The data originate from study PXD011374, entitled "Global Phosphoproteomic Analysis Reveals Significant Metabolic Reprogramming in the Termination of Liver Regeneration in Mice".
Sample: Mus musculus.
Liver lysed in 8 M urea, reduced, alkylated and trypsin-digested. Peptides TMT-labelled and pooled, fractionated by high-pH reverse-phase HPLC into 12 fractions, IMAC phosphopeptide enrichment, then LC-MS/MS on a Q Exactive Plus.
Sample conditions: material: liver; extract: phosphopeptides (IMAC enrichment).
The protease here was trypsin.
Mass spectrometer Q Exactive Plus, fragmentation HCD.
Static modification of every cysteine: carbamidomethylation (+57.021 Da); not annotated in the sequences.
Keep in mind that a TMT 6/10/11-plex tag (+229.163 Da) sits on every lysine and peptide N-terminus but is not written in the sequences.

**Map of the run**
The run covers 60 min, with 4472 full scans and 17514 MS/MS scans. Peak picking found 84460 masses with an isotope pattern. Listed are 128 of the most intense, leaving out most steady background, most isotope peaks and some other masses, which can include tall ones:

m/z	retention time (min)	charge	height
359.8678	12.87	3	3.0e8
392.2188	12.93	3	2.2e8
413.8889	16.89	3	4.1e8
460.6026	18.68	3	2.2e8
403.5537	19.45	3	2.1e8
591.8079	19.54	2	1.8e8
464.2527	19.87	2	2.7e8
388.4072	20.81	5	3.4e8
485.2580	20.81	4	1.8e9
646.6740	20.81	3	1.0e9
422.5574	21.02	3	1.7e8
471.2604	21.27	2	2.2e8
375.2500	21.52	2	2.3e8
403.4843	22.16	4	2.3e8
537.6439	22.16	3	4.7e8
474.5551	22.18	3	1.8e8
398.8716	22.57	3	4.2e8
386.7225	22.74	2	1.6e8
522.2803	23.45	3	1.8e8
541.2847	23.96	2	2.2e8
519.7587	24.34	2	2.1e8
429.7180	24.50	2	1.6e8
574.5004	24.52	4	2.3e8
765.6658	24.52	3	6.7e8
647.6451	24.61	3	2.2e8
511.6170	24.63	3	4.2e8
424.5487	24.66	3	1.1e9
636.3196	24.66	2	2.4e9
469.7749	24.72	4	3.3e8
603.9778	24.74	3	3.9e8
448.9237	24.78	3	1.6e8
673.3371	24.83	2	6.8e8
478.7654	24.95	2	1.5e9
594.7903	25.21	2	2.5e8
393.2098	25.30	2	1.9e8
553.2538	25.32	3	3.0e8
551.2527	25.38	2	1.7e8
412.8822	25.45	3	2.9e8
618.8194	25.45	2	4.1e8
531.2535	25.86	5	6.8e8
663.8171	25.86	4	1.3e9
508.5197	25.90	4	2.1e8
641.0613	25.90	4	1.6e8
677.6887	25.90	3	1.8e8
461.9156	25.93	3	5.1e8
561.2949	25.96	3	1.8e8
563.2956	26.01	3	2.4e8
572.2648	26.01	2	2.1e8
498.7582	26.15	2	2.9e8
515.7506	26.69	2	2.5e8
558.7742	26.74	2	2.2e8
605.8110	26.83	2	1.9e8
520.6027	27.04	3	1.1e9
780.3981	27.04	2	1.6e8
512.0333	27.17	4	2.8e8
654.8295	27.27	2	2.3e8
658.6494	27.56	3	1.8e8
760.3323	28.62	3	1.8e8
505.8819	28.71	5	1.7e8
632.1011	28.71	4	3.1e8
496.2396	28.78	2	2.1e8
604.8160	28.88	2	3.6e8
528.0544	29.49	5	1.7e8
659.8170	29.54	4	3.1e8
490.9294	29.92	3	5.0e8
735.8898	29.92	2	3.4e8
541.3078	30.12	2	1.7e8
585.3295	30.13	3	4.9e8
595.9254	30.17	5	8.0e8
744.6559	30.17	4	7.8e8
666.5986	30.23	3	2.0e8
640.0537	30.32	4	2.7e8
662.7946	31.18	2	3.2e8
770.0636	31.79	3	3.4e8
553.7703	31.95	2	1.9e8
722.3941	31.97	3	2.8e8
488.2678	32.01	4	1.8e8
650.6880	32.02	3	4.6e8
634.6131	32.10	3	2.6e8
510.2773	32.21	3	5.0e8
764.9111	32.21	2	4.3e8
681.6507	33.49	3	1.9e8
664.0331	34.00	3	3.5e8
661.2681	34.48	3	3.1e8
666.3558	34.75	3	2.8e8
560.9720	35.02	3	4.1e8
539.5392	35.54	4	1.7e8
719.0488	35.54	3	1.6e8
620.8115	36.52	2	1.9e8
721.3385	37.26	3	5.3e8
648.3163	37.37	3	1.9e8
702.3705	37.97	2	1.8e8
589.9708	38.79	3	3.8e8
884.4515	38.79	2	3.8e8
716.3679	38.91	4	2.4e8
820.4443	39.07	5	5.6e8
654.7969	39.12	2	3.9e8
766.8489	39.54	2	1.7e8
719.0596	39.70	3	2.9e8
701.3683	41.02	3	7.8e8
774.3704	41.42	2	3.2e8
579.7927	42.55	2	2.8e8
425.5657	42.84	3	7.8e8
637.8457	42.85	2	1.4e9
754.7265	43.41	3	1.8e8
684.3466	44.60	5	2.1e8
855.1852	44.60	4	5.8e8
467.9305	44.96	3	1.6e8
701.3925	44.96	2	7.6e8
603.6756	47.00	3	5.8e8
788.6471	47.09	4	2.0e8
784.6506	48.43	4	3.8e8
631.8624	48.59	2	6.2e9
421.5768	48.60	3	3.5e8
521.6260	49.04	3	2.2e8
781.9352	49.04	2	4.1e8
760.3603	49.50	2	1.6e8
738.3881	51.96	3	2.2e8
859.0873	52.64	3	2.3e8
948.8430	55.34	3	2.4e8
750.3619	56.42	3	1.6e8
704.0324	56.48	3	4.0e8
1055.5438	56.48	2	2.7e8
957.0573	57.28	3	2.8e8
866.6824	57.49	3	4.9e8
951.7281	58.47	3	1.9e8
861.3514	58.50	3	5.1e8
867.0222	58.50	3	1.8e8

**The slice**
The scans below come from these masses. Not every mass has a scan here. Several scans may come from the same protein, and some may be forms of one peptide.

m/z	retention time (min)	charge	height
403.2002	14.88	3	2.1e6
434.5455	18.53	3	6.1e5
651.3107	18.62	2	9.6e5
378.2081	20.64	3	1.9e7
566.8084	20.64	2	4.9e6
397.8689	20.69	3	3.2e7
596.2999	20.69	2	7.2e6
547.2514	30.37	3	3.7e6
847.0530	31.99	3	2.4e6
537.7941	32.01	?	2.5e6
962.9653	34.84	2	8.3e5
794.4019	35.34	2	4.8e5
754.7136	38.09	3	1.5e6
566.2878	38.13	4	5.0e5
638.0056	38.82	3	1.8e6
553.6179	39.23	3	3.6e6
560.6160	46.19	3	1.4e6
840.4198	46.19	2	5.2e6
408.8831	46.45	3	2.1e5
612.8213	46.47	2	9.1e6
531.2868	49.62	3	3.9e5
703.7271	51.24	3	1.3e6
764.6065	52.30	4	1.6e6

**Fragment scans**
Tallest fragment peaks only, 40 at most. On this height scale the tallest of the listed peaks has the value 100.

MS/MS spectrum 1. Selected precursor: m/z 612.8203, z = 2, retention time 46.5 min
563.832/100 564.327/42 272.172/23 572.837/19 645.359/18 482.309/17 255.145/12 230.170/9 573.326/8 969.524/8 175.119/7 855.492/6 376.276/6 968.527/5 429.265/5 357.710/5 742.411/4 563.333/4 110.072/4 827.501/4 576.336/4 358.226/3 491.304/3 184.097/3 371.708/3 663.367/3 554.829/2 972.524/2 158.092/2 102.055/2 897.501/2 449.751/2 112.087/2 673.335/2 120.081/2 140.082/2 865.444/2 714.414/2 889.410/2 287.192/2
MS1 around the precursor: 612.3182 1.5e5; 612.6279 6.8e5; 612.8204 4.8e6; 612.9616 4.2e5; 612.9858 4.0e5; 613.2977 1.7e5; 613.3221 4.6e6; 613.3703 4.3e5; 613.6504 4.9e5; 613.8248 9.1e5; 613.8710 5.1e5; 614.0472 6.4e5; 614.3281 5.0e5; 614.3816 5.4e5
Interpretation: GAAFS(ph)PIPR, 0.99
From: Synaptopodin (Synpo, E9Q3E2)
Assigned peaks:
563.832/100(prec-H3PO4²⁺) 564.327/42(unknown) 272.172/23(y2) 572.837/19(unknown) 645.359/18(b5-H3PO4) 482.309/17(y4) 255.145/12(y2-NH3) 230.170/9(intact tag) 573.326/8(unknown) 969.524/8(unknown) 175.119/7(y1) 855.492/6(b7-H3PO4) 376.276/6(unknown) 968.527/5(unknown) 429.265/5(b3) 357.710/5(unknown) 742.411/4(b6-H3PO4) 563.333/4(unknown) 110.072/4(unknown) 827.501/4(unknown) 576.336/4(b4) 358.226/3(b2) 491.304/3(unknown) 184.097/3(unknown) 371.708/3(unknown) 663.367/3(unknown) 554.829/2(unknown) 972.524/2(unknown) 158.092/2(y1-NH3) 102.055/2(unknown) 897.501/2(unknown) 449.751/2(unknown) 112.087/2(immonium R-NH3) 673.335/2(unknown) 120.081/2(immonium F) 140.082/2(unknown) 865.444/2(unknown) 714.414/2(unknown) 889.410/2(unknown) 287.192/2(b1)

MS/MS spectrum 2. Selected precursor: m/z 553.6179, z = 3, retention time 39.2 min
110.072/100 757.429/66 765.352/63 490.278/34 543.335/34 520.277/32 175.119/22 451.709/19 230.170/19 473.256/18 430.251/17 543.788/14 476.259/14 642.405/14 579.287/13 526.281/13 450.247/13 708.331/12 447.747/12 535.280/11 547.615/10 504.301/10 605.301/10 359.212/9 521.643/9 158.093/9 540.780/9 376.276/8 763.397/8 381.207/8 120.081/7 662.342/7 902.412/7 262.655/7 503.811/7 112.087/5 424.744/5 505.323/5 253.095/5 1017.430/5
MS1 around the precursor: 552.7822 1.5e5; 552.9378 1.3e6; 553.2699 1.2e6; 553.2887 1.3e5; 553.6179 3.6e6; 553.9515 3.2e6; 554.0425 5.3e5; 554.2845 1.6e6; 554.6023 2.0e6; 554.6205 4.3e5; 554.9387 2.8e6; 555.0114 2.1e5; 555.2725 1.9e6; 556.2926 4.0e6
Interpretation: EALVDHGEEFAGR, 0.99
From: Cytochrome P450 2C50 (Cyp2c50, Q91X77) (or a close relative)
Assigned peaks:
110.072/100(immonium H) 757.429/66(b5) 765.352/63(y7) 490.278/34(unknown) 543.335/34(b3) 520.277/32(unknown) 175.119/22(y1) 451.709/19(y8²⁺) 230.170/19(intact tag) 473.256/18(unknown) 430.251/17(b2) 543.788/14(unknown) 476.259/14(b7²⁺) 642.405/14(b4) 579.287/13(y5) 526.281/13(unknown) 450.247/13(y4) 708.331/12(y6) 447.747/12(b6²⁺) 535.280/11(unknown) 547.615/10(prec-H2O³⁺) 504.301/10(unknown) 605.301/10(b9²⁺) 359.212/9(b1) 521.643/9(unknown) 158.093/9(y1-NH3) 540.780/9(b8²⁺) 376.276/8(unknown) 763.397/8(unknown) 381.207/8(unknown) 120.081/7(immonium F) 662.342/7(unknown) 902.412/7(y8) 262.655/7(unknown) 503.811/7(unknown) 112.087/5(immonium R-NH3) 424.744/5(unknown) 505.323/5(unknown) 253.095/5(DH internal) 1017.430/5(y9)

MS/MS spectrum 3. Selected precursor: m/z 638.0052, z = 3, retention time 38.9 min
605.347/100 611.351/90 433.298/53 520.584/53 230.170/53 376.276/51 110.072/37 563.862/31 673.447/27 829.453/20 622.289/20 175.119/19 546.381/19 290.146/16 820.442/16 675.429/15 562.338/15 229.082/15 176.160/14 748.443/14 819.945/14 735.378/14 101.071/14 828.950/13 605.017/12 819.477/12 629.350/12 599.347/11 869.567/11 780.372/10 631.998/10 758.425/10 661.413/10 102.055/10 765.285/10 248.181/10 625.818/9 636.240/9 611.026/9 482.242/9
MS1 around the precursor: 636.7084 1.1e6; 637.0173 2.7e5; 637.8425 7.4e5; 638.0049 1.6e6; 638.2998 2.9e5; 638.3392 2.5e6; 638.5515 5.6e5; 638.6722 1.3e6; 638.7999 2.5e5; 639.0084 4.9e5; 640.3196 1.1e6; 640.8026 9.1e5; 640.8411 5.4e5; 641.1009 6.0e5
Interpretation: S(ph)MEETRPVPTVK, 0.90
From: Zinc finger ZZ-type and EF-hand domain-containing protein 1 (Zzef1, Q5SSH7)
Assigned peaks:
605.347/100(prec-H3PO4³⁺) 611.351/90(unknown) 433.298/53(unknown) 520.584/53(unknown) 230.170/53(intact tag) 376.276/51(y1) 110.072/37(unknown) 563.862/31(y8²⁺) 673.447/27(y4) 829.453/20(unknown) 622.289/20(unknown) 175.119/19(unknown) 546.381/19(unknown) 290.146/16(unknown) 820.442/16(unknown) 675.429/15(unknown) 562.338/15(unknown) 229.082/15(unknown) 176.160/14(unknown) 748.443/14(unknown) 819.945/14(unknown) 735.378/14(unknown) 101.071/14(unknown) 828.950/13(unknown) 605.017/12(unknown) 819.477/12(unknown) 629.350/12(unknown) 599.347/11(unknown) 869.567/11(y6) 780.372/10(unknown) 631.998/10(prec-H2O³⁺) 758.425/10(y11²⁺) 661.413/10(unknown) 102.055/10(immonium E) 765.285/10(unknown) 248.181/10(unknown) 625.818/9(unknown) 636.240/9(unknown) 611.026/9(unknown) 482.242/9(unknown)

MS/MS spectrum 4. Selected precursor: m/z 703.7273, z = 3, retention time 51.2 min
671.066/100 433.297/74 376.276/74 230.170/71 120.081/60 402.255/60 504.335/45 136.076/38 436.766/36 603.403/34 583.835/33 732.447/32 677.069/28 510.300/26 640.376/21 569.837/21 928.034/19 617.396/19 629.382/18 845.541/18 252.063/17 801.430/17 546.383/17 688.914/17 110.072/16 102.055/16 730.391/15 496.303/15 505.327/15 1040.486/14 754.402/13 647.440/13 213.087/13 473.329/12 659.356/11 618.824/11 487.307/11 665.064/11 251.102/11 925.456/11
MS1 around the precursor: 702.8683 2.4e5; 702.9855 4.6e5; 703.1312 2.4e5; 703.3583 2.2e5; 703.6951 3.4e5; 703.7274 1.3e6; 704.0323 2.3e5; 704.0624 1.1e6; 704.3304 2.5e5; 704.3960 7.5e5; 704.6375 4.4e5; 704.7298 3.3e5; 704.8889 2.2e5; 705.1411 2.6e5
Interpretation: KTDS(ph)FFLEVQK, 0.99
From: Zinc finger ZZ-type and EF-hand domain-containing protein 1 (Zzef1, Q5SSH7)
Assigned peaks:
671.066/100(prec-H3PO4³⁺) 433.297/74(unknown) 376.276/74(y1) 230.170/71(intact tag) 120.081/60(immonium F) 402.255/60(b3²⁺) 504.335/45(y2) 136.076/38(unknown) 436.766/36(b4-H3PO4²⁺) 603.403/34(y3) 583.835/33(b6-H3PO4²⁺) 732.447/32(y4) 677.069/28(unknown) 510.300/26(b5-H3PO4²⁺) 640.376/21(b7-H3PO4²⁺) 569.837/21(unknown) 928.034/19(unknown) 617.396/19(unknown) 629.382/18(unknown) 845.541/18(unknown) 252.063/17(unknown) 801.430/17(unknown) 546.383/17(unknown) 688.914/17(unknown) 110.072/16(unknown) 102.055/16(immonium E) 730.391/15(unknown) 496.303/15(unknown) 505.327/15(unknown) 1040.486/14(unknown) 754.402/13(unknown) 647.440/13(unknown) 213.087/13(unknown) 473.329/12(unknown) 659.356/11(unknown) 618.824/11(unknown) 487.307/11(y2-NH3) 665.064/11(unknown) 251.102/11(unknown) 925.456/11(unknown)

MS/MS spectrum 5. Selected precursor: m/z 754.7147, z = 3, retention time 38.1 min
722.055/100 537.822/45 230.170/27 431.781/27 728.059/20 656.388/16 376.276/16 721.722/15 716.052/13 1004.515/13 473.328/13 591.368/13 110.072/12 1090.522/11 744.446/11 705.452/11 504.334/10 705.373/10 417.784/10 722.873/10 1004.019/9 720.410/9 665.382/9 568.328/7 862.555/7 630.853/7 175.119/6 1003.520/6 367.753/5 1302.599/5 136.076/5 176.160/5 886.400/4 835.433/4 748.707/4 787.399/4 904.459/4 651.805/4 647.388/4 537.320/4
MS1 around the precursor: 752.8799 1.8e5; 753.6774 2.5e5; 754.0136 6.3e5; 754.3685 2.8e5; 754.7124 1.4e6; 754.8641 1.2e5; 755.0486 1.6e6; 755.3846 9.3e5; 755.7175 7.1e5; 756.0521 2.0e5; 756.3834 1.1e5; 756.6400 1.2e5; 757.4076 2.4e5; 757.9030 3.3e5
Interpretation: KFQPDGES(ph)DESGAK, 0.99
From: Pumilio homolog 3 (Pum3, Q8BKS9)
Assigned peaks:
722.055/100(prec-H3PO4³⁺) 537.822/45(b5²⁺) 230.170/27(intact tag) 431.781/27(b3²⁺) 728.059/20(unknown) 656.388/16(unknown) 376.276/16(y1) 721.722/15(unknown) 716.052/13(unknown) 1004.515/13(unknown) 473.328/13(unknown) 591.368/13(y4) 110.072/12(unknown) 1090.522/11(y9-H3PO4) 744.446/11(unknown) 705.452/11(unknown) 504.334/10(y3) 705.373/10(unknown) 417.784/10(unknown) 722.873/10(b9-H3PO4²⁺) 1004.019/9(unknown) 720.410/9(y5) 665.382/9(unknown) 568.328/7(unknown) 862.555/7(b3) 630.853/7(b7²⁺) 175.119/6(unknown) 1003.520/6(unknown) 367.753/5(b2²⁺) 1302.599/5(y11-H3PO4) 136.076/5(unknown) 176.160/5(unknown) 886.400/4(unknown) 835.433/4(y6) 748.707/4(prec-H2O³⁺) 787.399/4(b10-H3PO4²⁺) 904.459/4(y7-H3PO4) 651.805/4(y11-H3PO4²⁺) 647.388/4(unknown) 537.320/4(unknown)

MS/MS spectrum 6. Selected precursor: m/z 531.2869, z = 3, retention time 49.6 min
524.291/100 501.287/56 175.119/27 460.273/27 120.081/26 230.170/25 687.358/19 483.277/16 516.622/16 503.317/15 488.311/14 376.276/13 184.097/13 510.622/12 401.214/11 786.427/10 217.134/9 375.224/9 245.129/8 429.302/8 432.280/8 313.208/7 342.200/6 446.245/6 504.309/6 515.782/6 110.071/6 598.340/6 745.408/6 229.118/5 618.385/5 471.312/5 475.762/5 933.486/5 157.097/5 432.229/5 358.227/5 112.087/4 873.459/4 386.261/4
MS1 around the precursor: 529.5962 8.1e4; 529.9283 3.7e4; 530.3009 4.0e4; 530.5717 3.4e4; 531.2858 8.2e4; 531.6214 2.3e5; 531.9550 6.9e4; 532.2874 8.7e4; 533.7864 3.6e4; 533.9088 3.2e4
Interpretation: not identified

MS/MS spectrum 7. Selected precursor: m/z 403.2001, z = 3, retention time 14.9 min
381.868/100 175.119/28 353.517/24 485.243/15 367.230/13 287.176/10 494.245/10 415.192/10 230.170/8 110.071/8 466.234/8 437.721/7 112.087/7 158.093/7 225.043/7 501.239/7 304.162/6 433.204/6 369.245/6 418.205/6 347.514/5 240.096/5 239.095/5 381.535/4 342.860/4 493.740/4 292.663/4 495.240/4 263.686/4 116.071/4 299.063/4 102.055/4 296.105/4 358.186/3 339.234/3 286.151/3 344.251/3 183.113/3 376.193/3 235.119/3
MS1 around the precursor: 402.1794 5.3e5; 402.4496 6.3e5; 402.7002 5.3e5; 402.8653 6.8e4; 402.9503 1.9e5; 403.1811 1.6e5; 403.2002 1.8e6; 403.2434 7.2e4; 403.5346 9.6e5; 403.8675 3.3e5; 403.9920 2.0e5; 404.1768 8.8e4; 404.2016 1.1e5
Interpretation: RPCM(ox)QDR, 0.55 / RMEEEER, 0.05
More than one peptide fits the precursor and some of the fragments.
From: Cytochrome P450 2C50 (Cyp2c50, Q91X77) (or a close relative), if the peptide is right
Assigned peaks for the leading candidate:
381.868/100(prec-CH4SO³⁺) 175.119/28(y1) 353.517/24(unknown) 485.243/15(unknown) 367.230/13(unknown) 287.176/10(unknown) 494.245/10(unknown) 415.192/10(unknown) 230.170/8(intact tag) 110.071/8(unknown) 466.234/8(unknown) 437.721/7(unknown) 112.087/7(immonium R-NH3) 158.093/7(y1-NH3) 225.043/7(unknown) 501.239/7(y4-CH4SO) 304.162/6(unknown) 433.204/6(unknown) 369.245/6(unknown) 418.205/6(y3) 347.514/5(unknown) 240.096/5(unknown) 239.095/5(unknown) 381.535/4(unknown) 342.860/4(unknown) 493.740/4(unknown) 292.663/4(unknown) 495.240/4(unknown) 263.686/4(unknown) 116.071/4(unknown) 299.063/4(unknown) 102.055/4(unknown) 296.105/4(unknown) 358.186/3(unknown) 339.234/3(unknown) 286.151/3(unknown) 344.251/3(unknown) 183.113/3(unknown) 376.193/3(unknown) 235.119/3(unknown)

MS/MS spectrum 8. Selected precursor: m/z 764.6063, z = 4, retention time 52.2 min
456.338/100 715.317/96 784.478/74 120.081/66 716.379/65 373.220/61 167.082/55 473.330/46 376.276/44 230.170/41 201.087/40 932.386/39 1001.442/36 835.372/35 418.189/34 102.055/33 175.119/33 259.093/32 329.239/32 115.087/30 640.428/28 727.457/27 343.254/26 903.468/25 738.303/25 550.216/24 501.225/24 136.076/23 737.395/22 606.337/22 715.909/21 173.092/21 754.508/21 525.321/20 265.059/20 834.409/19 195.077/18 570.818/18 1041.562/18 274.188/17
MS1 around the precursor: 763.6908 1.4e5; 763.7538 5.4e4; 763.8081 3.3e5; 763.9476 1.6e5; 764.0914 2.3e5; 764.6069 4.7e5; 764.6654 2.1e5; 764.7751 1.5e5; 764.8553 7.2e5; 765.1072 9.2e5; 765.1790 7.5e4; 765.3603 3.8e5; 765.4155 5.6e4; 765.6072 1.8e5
Interpretation: LLPSSGPCVAEVSTAEEPS(ph)PPST(ph)PTR, 0.50 / LLPSSGPCVAEVSTAEEPS(ph)PPS(ph)TPTR, 0.35
Same sequence; the site is what is uncertain.
From: Zinc finger ZZ-type and EF-hand domain-containing protein 1 (Zzef1, Q5SSH7)
Assigned peaks for the leading candidate:
456.338/100(b2) 715.317/96(unknown) 784.478/74(b6) 120.081/66(unknown) 716.379/65(unknown) 373.220/61(y3) 167.082/55(unknown) 473.330/46(unknown) 376.276/44(unknown) 230.170/41(intact tag) 201.087/40(unknown) 932.386/39(unknown) 1001.442/36(y9-H3PO4) 835.372/35(y7) 418.189/34(y7²⁺) 102.055/33(immonium E) 175.119/33(y1) 259.093/32(unknown) 329.239/32(unknown) 115.087/30(unknown) 640.428/28(b4) 727.457/27(b5) 343.254/26(b1) 903.468/25(unknown) 738.303/25(unknown) 550.216/24(y9²⁺) 501.225/24(y9-H3PO4²⁺) 136.076/23(unknown) 737.395/22(y7-H3PO4) 606.337/22(unknown) 715.909/21(unknown) 173.092/21(unknown) 754.508/21(unknown) 525.321/20(unknown) 265.059/20(unknown) 834.409/19(unknown) 195.077/18(unknown) 570.818/18(unknown) 1041.562/18(b8) 274.188/17(unknown)

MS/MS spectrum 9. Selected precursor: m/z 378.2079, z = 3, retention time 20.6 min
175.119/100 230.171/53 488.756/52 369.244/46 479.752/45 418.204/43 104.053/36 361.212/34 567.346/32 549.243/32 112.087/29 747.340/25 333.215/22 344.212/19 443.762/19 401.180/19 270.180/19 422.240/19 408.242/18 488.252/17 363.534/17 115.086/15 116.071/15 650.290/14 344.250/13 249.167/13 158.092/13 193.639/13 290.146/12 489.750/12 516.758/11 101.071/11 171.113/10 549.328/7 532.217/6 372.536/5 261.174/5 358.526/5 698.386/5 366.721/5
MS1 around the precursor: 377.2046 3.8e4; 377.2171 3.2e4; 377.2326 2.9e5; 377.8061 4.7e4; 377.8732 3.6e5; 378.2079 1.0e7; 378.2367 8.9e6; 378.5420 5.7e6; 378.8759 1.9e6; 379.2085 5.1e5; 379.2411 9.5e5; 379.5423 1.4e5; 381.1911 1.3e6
Interpretation: RPTMQDR, 0.99
From: Cytochrome P450 2C70 (Cyp2c70, Q91W64)
Assigned peaks:
175.119/100(y1) 230.171/53(intact tag) 488.756/52(unknown) 369.244/46(unknown) 479.752/45(b6²⁺) 418.204/43(y3) 104.053/36(immonium M) 361.212/34(unknown) 567.346/32(b3-NH3) 549.243/32(y4) 112.087/29(immonium R-NH3) 747.340/25(y6) 333.215/22(unknown) 344.212/19(unknown) 443.762/19(unknown) 401.180/19(y3-NH3) 270.180/19(unknown) 422.240/19(b5²⁺) 408.242/18(unknown) 488.252/17(unknown) 363.534/17(unknown) 115.086/15(unknown) 116.071/15(unknown) 650.290/14(y5) 344.250/13(unknown) 249.167/13(unknown) 158.092/13(y1-NH3) 193.639/13(b1²⁺) 290.146/12(y2) 489.750/12(unknown) 516.758/11(unknown) 101.071/11(immonium Q) 171.113/10(unknown) 549.328/7(unknown) 532.217/6(y4-NH3) 372.536/5(prec-NH3³⁺) 261.174/5(unknown) 358.526/5(unknown) 698.386/5(b4-NH3) 366.721/5(unknown)

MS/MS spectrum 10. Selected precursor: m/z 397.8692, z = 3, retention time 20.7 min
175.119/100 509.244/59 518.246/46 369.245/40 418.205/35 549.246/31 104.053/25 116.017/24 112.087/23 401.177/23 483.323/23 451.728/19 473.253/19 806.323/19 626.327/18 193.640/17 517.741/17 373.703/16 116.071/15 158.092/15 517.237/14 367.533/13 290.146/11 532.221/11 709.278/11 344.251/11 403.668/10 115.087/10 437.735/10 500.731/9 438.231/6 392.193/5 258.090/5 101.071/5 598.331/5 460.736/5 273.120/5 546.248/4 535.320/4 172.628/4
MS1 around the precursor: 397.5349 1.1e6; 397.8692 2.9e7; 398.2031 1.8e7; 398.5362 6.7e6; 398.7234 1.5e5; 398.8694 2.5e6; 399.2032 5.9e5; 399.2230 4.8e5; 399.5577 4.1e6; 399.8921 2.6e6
Interpretation: RPCMQDR, 0.99
From: Cytochrome P450 2C50 (Cyp2c50, Q91X77) (or a close relative)
Assigned peaks:
175.119/100(y1) 509.244/59(b6²⁺) 518.246/46(unknown) 369.245/40(unknown) 418.205/35(y3) 549.246/31(y4) 104.053/25(immonium M) 116.017/24(unknown) 112.087/23(immonium R-NH3) 401.177/23(y3-NH3) 483.323/23(b2) 451.728/19(b5²⁺) 473.253/19(unknown) 806.323/19(y6) 626.327/18(b3-NH3) 193.640/17(b1²⁺) 517.741/17(unknown) 373.703/16(unknown) 116.071/15(unknown) 158.092/15(y1-NH3) 517.237/14(unknown) 367.533/13(unknown) 290.146/11(y2) 532.221/11(y4-NH3) 709.278/11(y5) 344.251/11(unknown) 403.668/10(y6²⁺) 115.087/10(unknown) 437.735/10(unknown) 500.731/9(b6-NH3²⁺) 438.231/6(unknown) 392.193/5(prec-NH3³⁺) 258.090/5(PC internal) 101.071/5(immonium Q) 598.331/5(unknown) 460.736/5(unknown) 273.120/5(y2-NH3) 546.248/4(unknown) 535.320/4(unknown) 172.628/4(unknown)

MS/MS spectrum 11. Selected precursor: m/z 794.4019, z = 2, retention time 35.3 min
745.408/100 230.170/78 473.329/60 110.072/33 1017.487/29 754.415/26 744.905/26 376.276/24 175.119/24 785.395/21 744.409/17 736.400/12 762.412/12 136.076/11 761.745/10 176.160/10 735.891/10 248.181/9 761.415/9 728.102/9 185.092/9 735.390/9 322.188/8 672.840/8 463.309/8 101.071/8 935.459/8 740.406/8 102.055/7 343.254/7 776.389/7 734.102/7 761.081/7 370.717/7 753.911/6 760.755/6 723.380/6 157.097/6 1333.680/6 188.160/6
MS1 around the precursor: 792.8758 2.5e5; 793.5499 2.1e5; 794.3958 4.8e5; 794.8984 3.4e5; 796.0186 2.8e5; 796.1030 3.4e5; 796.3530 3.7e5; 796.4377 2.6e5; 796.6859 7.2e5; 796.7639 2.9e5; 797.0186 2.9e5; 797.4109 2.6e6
Interpretation: ISGSECAT(ph)PK, 0.55 / ISGS(ph)ECATPK, 0.20 / IS(ph)GSECATPK, 0.15
Same sequence; the site is what is uncertain.
From: Transcription initiation factor TFIID subunit 3 (Taf3, Q5HZG4)
Assigned peaks for the leading candidate:
745.408/100(prec-H3PO4²⁺) 230.170/78(intact tag) 473.329/60(y2) 110.072/33(unknown) 1017.487/29(b8-H3PO4) 754.415/26(unknown) 744.905/26(unknown) 376.276/24(y1) 175.119/24(unknown) 785.395/21(prec-H2O²⁺) 744.409/17(unknown) 736.400/12(unknown) 762.412/12(unknown) 136.076/11(unknown) 761.745/10(unknown) 176.160/10(unknown) 735.891/10(unknown) 248.181/9(unknown) 761.415/9(unknown) 728.102/9(unknown) 185.092/9(unknown) 735.390/9(unknown) 322.188/8(unknown) 672.840/8(unknown) 463.309/8(unknown) 101.071/8(unknown) 935.459/8(unknown) 740.406/8(unknown) 102.055/7(immonium E) 343.254/7(b1) 776.389/7(unknown) 734.102/7(unknown) 761.081/7(unknown) 370.717/7(unknown) 753.911/6(unknown) 760.755/6(unknown) 723.380/6(unknown) 157.097/6(unknown) 1333.680/6(unknown) 188.160/6(unknown)

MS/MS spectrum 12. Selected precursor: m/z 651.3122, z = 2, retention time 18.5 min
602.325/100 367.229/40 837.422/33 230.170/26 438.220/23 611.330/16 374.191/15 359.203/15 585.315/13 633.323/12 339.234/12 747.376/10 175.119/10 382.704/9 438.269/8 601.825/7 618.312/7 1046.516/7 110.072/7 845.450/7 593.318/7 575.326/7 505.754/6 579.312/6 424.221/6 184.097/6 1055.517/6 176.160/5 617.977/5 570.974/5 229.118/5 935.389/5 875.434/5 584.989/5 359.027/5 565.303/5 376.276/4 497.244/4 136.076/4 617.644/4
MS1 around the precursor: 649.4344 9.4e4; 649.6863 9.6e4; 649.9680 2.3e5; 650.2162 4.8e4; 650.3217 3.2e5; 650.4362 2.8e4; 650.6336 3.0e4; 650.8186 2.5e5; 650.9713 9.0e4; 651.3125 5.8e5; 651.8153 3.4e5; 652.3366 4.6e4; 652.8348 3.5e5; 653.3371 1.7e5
Interpretation: HPSPQS(ph)PSR, 0.65 / HPS(ph)PQSPSR, 0.25
Same sequence; the site is what is uncertain.
From: Synaptopodin (Synpo, E9Q3E2)
Assigned peaks for the leading candidate:
602.325/100(prec-H3PO4²⁺) 367.229/40(b1) 837.422/33(y8-H3PO4) 230.170/26(intact tag) 438.220/23(unknown) 611.330/16(unknown) 374.191/15(unknown) 359.203/15(y3) 585.315/13(unknown) 633.323/12(unknown) 339.234/12(a1) 747.376/10(unknown) 175.119/10(y1) 382.704/9(unknown) 438.269/8(unknown) 601.825/7(unknown) 618.312/7(unknown) 1046.516/7(unknown) 110.072/7(immonium H) 845.450/7(b6-H3PO4) 593.318/7(unknown) 575.326/7(unknown) 505.754/6(unknown) 579.312/6(unknown) 424.221/6(unknown) 184.097/6(unknown) 1055.517/6(unknown) 176.160/5(unknown) 617.977/5(unknown) 570.974/5(unknown) 229.118/5(unknown) 935.389/5(y8) 875.434/5(unknown) 584.989/5(unknown) 359.027/5(unknown) 565.303/5(unknown) 376.276/4(unknown) 497.244/4(unknown) 136.076/4(unknown) 617.644/4(unknown)

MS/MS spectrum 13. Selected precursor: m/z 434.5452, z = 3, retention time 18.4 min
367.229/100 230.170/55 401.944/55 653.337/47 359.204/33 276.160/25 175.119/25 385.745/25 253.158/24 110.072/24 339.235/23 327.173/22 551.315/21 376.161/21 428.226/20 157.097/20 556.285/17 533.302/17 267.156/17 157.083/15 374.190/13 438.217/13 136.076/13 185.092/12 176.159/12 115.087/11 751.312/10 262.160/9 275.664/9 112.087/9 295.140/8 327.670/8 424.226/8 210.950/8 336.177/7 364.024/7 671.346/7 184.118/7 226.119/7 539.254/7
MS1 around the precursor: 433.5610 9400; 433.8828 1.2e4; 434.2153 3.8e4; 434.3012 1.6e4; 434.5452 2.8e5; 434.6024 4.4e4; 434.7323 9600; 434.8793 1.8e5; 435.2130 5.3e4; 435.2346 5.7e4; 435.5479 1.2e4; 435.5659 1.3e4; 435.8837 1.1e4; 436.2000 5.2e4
Interpretation: HPSPQS(ph)PSR, 0.98
From: Synaptopodin (Synpo, E9Q3E2)
Assigned peaks:
367.229/100(b1) 230.170/55(intact tag) 401.944/55(unknown) 653.337/47(y6-H3PO4) 359.204/33(y3) 276.160/25(b3²⁺) 175.119/25(y1) 385.745/25(unknown) 253.158/24(unknown) 110.072/24(immonium H) 339.235/23(a1) 327.173/22(y6-H3PO4²⁺) 551.315/21(b3) 376.161/21(y6²⁺) 428.226/20(y4-H3PO4) 157.097/20(PS-CO internal) 556.285/17(y5-H3PO4) 533.302/17(b3-H2O) 267.156/17(b3-H2O²⁺) 157.083/15(unknown) 374.190/13(unknown) 438.217/13(unknown) 136.076/13(unknown) 185.092/12(PS internal) 176.159/12(unknown) 115.087/11(unknown) 751.312/10(y6) 262.160/9(unknown) 275.664/9(unknown) 112.087/9(immonium R-NH3) 295.140/8(unknown) 327.670/8(unknown) 424.226/8(unknown) 210.950/8(unknown) 336.177/7(unknown) 364.024/7(unknown) 671.346/7(unknown) 184.118/7(b1²⁺) 226.119/7(PQ internal) 539.254/7(unknown)

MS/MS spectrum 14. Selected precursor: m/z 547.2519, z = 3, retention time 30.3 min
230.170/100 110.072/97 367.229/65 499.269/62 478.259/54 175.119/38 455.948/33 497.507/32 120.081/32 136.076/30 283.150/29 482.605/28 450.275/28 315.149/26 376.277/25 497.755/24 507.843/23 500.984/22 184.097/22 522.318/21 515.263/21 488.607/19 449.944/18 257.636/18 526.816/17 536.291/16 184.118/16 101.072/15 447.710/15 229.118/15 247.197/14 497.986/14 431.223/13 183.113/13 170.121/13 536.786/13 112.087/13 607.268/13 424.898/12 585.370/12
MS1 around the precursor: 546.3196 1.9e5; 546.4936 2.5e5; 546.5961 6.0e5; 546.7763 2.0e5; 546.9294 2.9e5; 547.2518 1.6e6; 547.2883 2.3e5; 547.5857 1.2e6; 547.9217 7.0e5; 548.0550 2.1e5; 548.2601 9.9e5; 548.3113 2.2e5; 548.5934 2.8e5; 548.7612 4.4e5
Interpretation: unidentified

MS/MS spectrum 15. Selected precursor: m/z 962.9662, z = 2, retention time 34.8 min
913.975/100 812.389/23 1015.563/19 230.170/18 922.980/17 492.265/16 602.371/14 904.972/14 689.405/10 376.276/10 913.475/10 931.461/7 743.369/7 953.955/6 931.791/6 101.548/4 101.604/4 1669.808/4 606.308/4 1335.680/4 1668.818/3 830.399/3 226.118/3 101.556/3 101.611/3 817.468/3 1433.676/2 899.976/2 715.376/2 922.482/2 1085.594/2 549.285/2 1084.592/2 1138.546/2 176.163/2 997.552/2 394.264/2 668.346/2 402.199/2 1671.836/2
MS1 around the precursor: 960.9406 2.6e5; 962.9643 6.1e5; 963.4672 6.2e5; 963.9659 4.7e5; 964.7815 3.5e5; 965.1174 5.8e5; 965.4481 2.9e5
Interpretation: no peptide assigned

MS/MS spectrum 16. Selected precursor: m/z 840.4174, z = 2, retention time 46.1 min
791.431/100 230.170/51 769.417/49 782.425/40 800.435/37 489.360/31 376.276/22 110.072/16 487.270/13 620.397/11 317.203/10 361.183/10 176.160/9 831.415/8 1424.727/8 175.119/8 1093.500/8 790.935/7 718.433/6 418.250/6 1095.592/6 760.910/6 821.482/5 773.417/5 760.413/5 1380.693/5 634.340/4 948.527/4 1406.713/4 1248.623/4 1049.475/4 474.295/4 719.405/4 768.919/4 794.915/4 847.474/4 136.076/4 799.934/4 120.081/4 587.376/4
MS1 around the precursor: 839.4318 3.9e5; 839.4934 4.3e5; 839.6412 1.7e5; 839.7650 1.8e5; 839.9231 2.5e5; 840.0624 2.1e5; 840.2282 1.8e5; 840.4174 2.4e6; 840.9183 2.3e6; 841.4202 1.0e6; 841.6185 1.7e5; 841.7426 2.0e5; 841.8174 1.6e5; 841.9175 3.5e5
Interpretation: STS(ph)FTENDLK, 0.98
From: Synaptopodin (Synpo, E9Q3E2)
Assigned peaks:
791.431/100(prec-H3PO4²⁺) 230.170/51(intact tag) 769.417/49(unknown) 782.425/40(unknown) 800.435/37(unknown) 489.360/31(y2) 376.276/22(y1) 110.072/16(unknown) 487.270/13(b3-H3PO4) 620.397/11(unknown) 317.203/10(b1) 361.183/10(unknown) 176.160/9(unknown) 831.415/8(prec-H2O²⁺) 1424.727/8(unknown) 175.119/8(unknown) 1093.500/8(b8-H3PO4) 790.935/7(unknown) 718.433/6(y4) 418.250/6(b2) 1095.592/6(y7) 760.910/6(unknown) 821.482/5(unknown) 773.417/5(unknown) 760.413/5(unknown) 1380.693/5(unknown) 634.340/4(b4-H3PO4) 948.527/4(y6) 1406.713/4(unknown) 1248.623/4(unknown) 1049.475/4(unknown) 474.295/4(unknown) 719.405/4(unknown) 768.919/4(unknown) 794.915/4(unknown) 847.474/4(y5) 136.076/4(unknown) 799.934/4(unknown) 120.081/4(immonium F) 587.376/4(unknown)

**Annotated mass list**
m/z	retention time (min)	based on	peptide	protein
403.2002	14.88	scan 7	RPCM(ox)QDR (uncertain)	Cyp2c50 (or a close relative), if the peptide is right
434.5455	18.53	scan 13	HPSPQS(ph)PSR	Synpo
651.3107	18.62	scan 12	HPSPQS(ph)PSR (site uncertain)	Synpo
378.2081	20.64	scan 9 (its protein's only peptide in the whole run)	RPTMQDR	Cyp2c70 (rests on one peptide)
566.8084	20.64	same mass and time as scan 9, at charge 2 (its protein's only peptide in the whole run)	RPTMQDR	Cyp2c70 (rests on one peptide)
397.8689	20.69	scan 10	RPCMQDR	Cyp2c50 (or a close relative)
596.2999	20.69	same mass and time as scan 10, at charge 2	RPCMQDR	Cyp2c50 (or a close relative)
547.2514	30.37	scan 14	unlabelled	-
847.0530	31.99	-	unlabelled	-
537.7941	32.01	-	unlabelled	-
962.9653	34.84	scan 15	unlabelled	-
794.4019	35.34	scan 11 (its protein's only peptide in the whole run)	ISGSECAT(ph)PK (site uncertain)	Taf3 (rests on one peptide)
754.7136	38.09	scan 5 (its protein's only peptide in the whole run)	KFQPDGES(ph)DESGAK	Pum3 (rests on one peptide)
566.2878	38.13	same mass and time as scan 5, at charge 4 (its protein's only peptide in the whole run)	KFQPDGES(ph)DESGAK	Pum3 (rests on one peptide)
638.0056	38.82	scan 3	S(ph)MEETRPVPTVK	Zzef1
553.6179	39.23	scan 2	EALVDHGEEFAGR	Cyp2c50 (or a close relative)
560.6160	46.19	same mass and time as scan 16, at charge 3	STS(ph)FTENDLK	Synpo
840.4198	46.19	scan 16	STS(ph)FTENDLK	Synpo
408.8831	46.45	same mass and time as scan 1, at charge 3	GAAFS(ph)PIPR	Synpo
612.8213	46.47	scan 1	GAAFS(ph)PIPR	Synpo
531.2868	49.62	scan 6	unlabelled	-
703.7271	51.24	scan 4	KTDS(ph)FFLEVQK	Zzef1
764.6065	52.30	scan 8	LLPSSGPCVAEVSTAEEPS(ph)PPST(ph)PTR (site uncertain)	Zzef1

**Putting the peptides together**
- Scans 1, 12, 13 and 16: 3 peptides of Synaptopodin (Synpo, E9Q3E2). These scans cover residues 132-141, 225-233 and 1014-1022 of its 1100 residues.
- Scans 2 and 10: 2 peptides of Cytochrome P450 2C50 (Cyp2c50, Q91X77). These scans cover residues 85-97 and 336-342 of its 490 residues. Each could also come from a close relative. Scan 7 may belong here too.
- Scans 3, 4 and 8: 3 peptides of Zinc finger ZZ-type and EF-hand domain-containing protein 1 (Zzef1, Q5SSH7). These scans cover residues 1497-1522, 1538-1549 and 2454-2464 of its 2924 residues.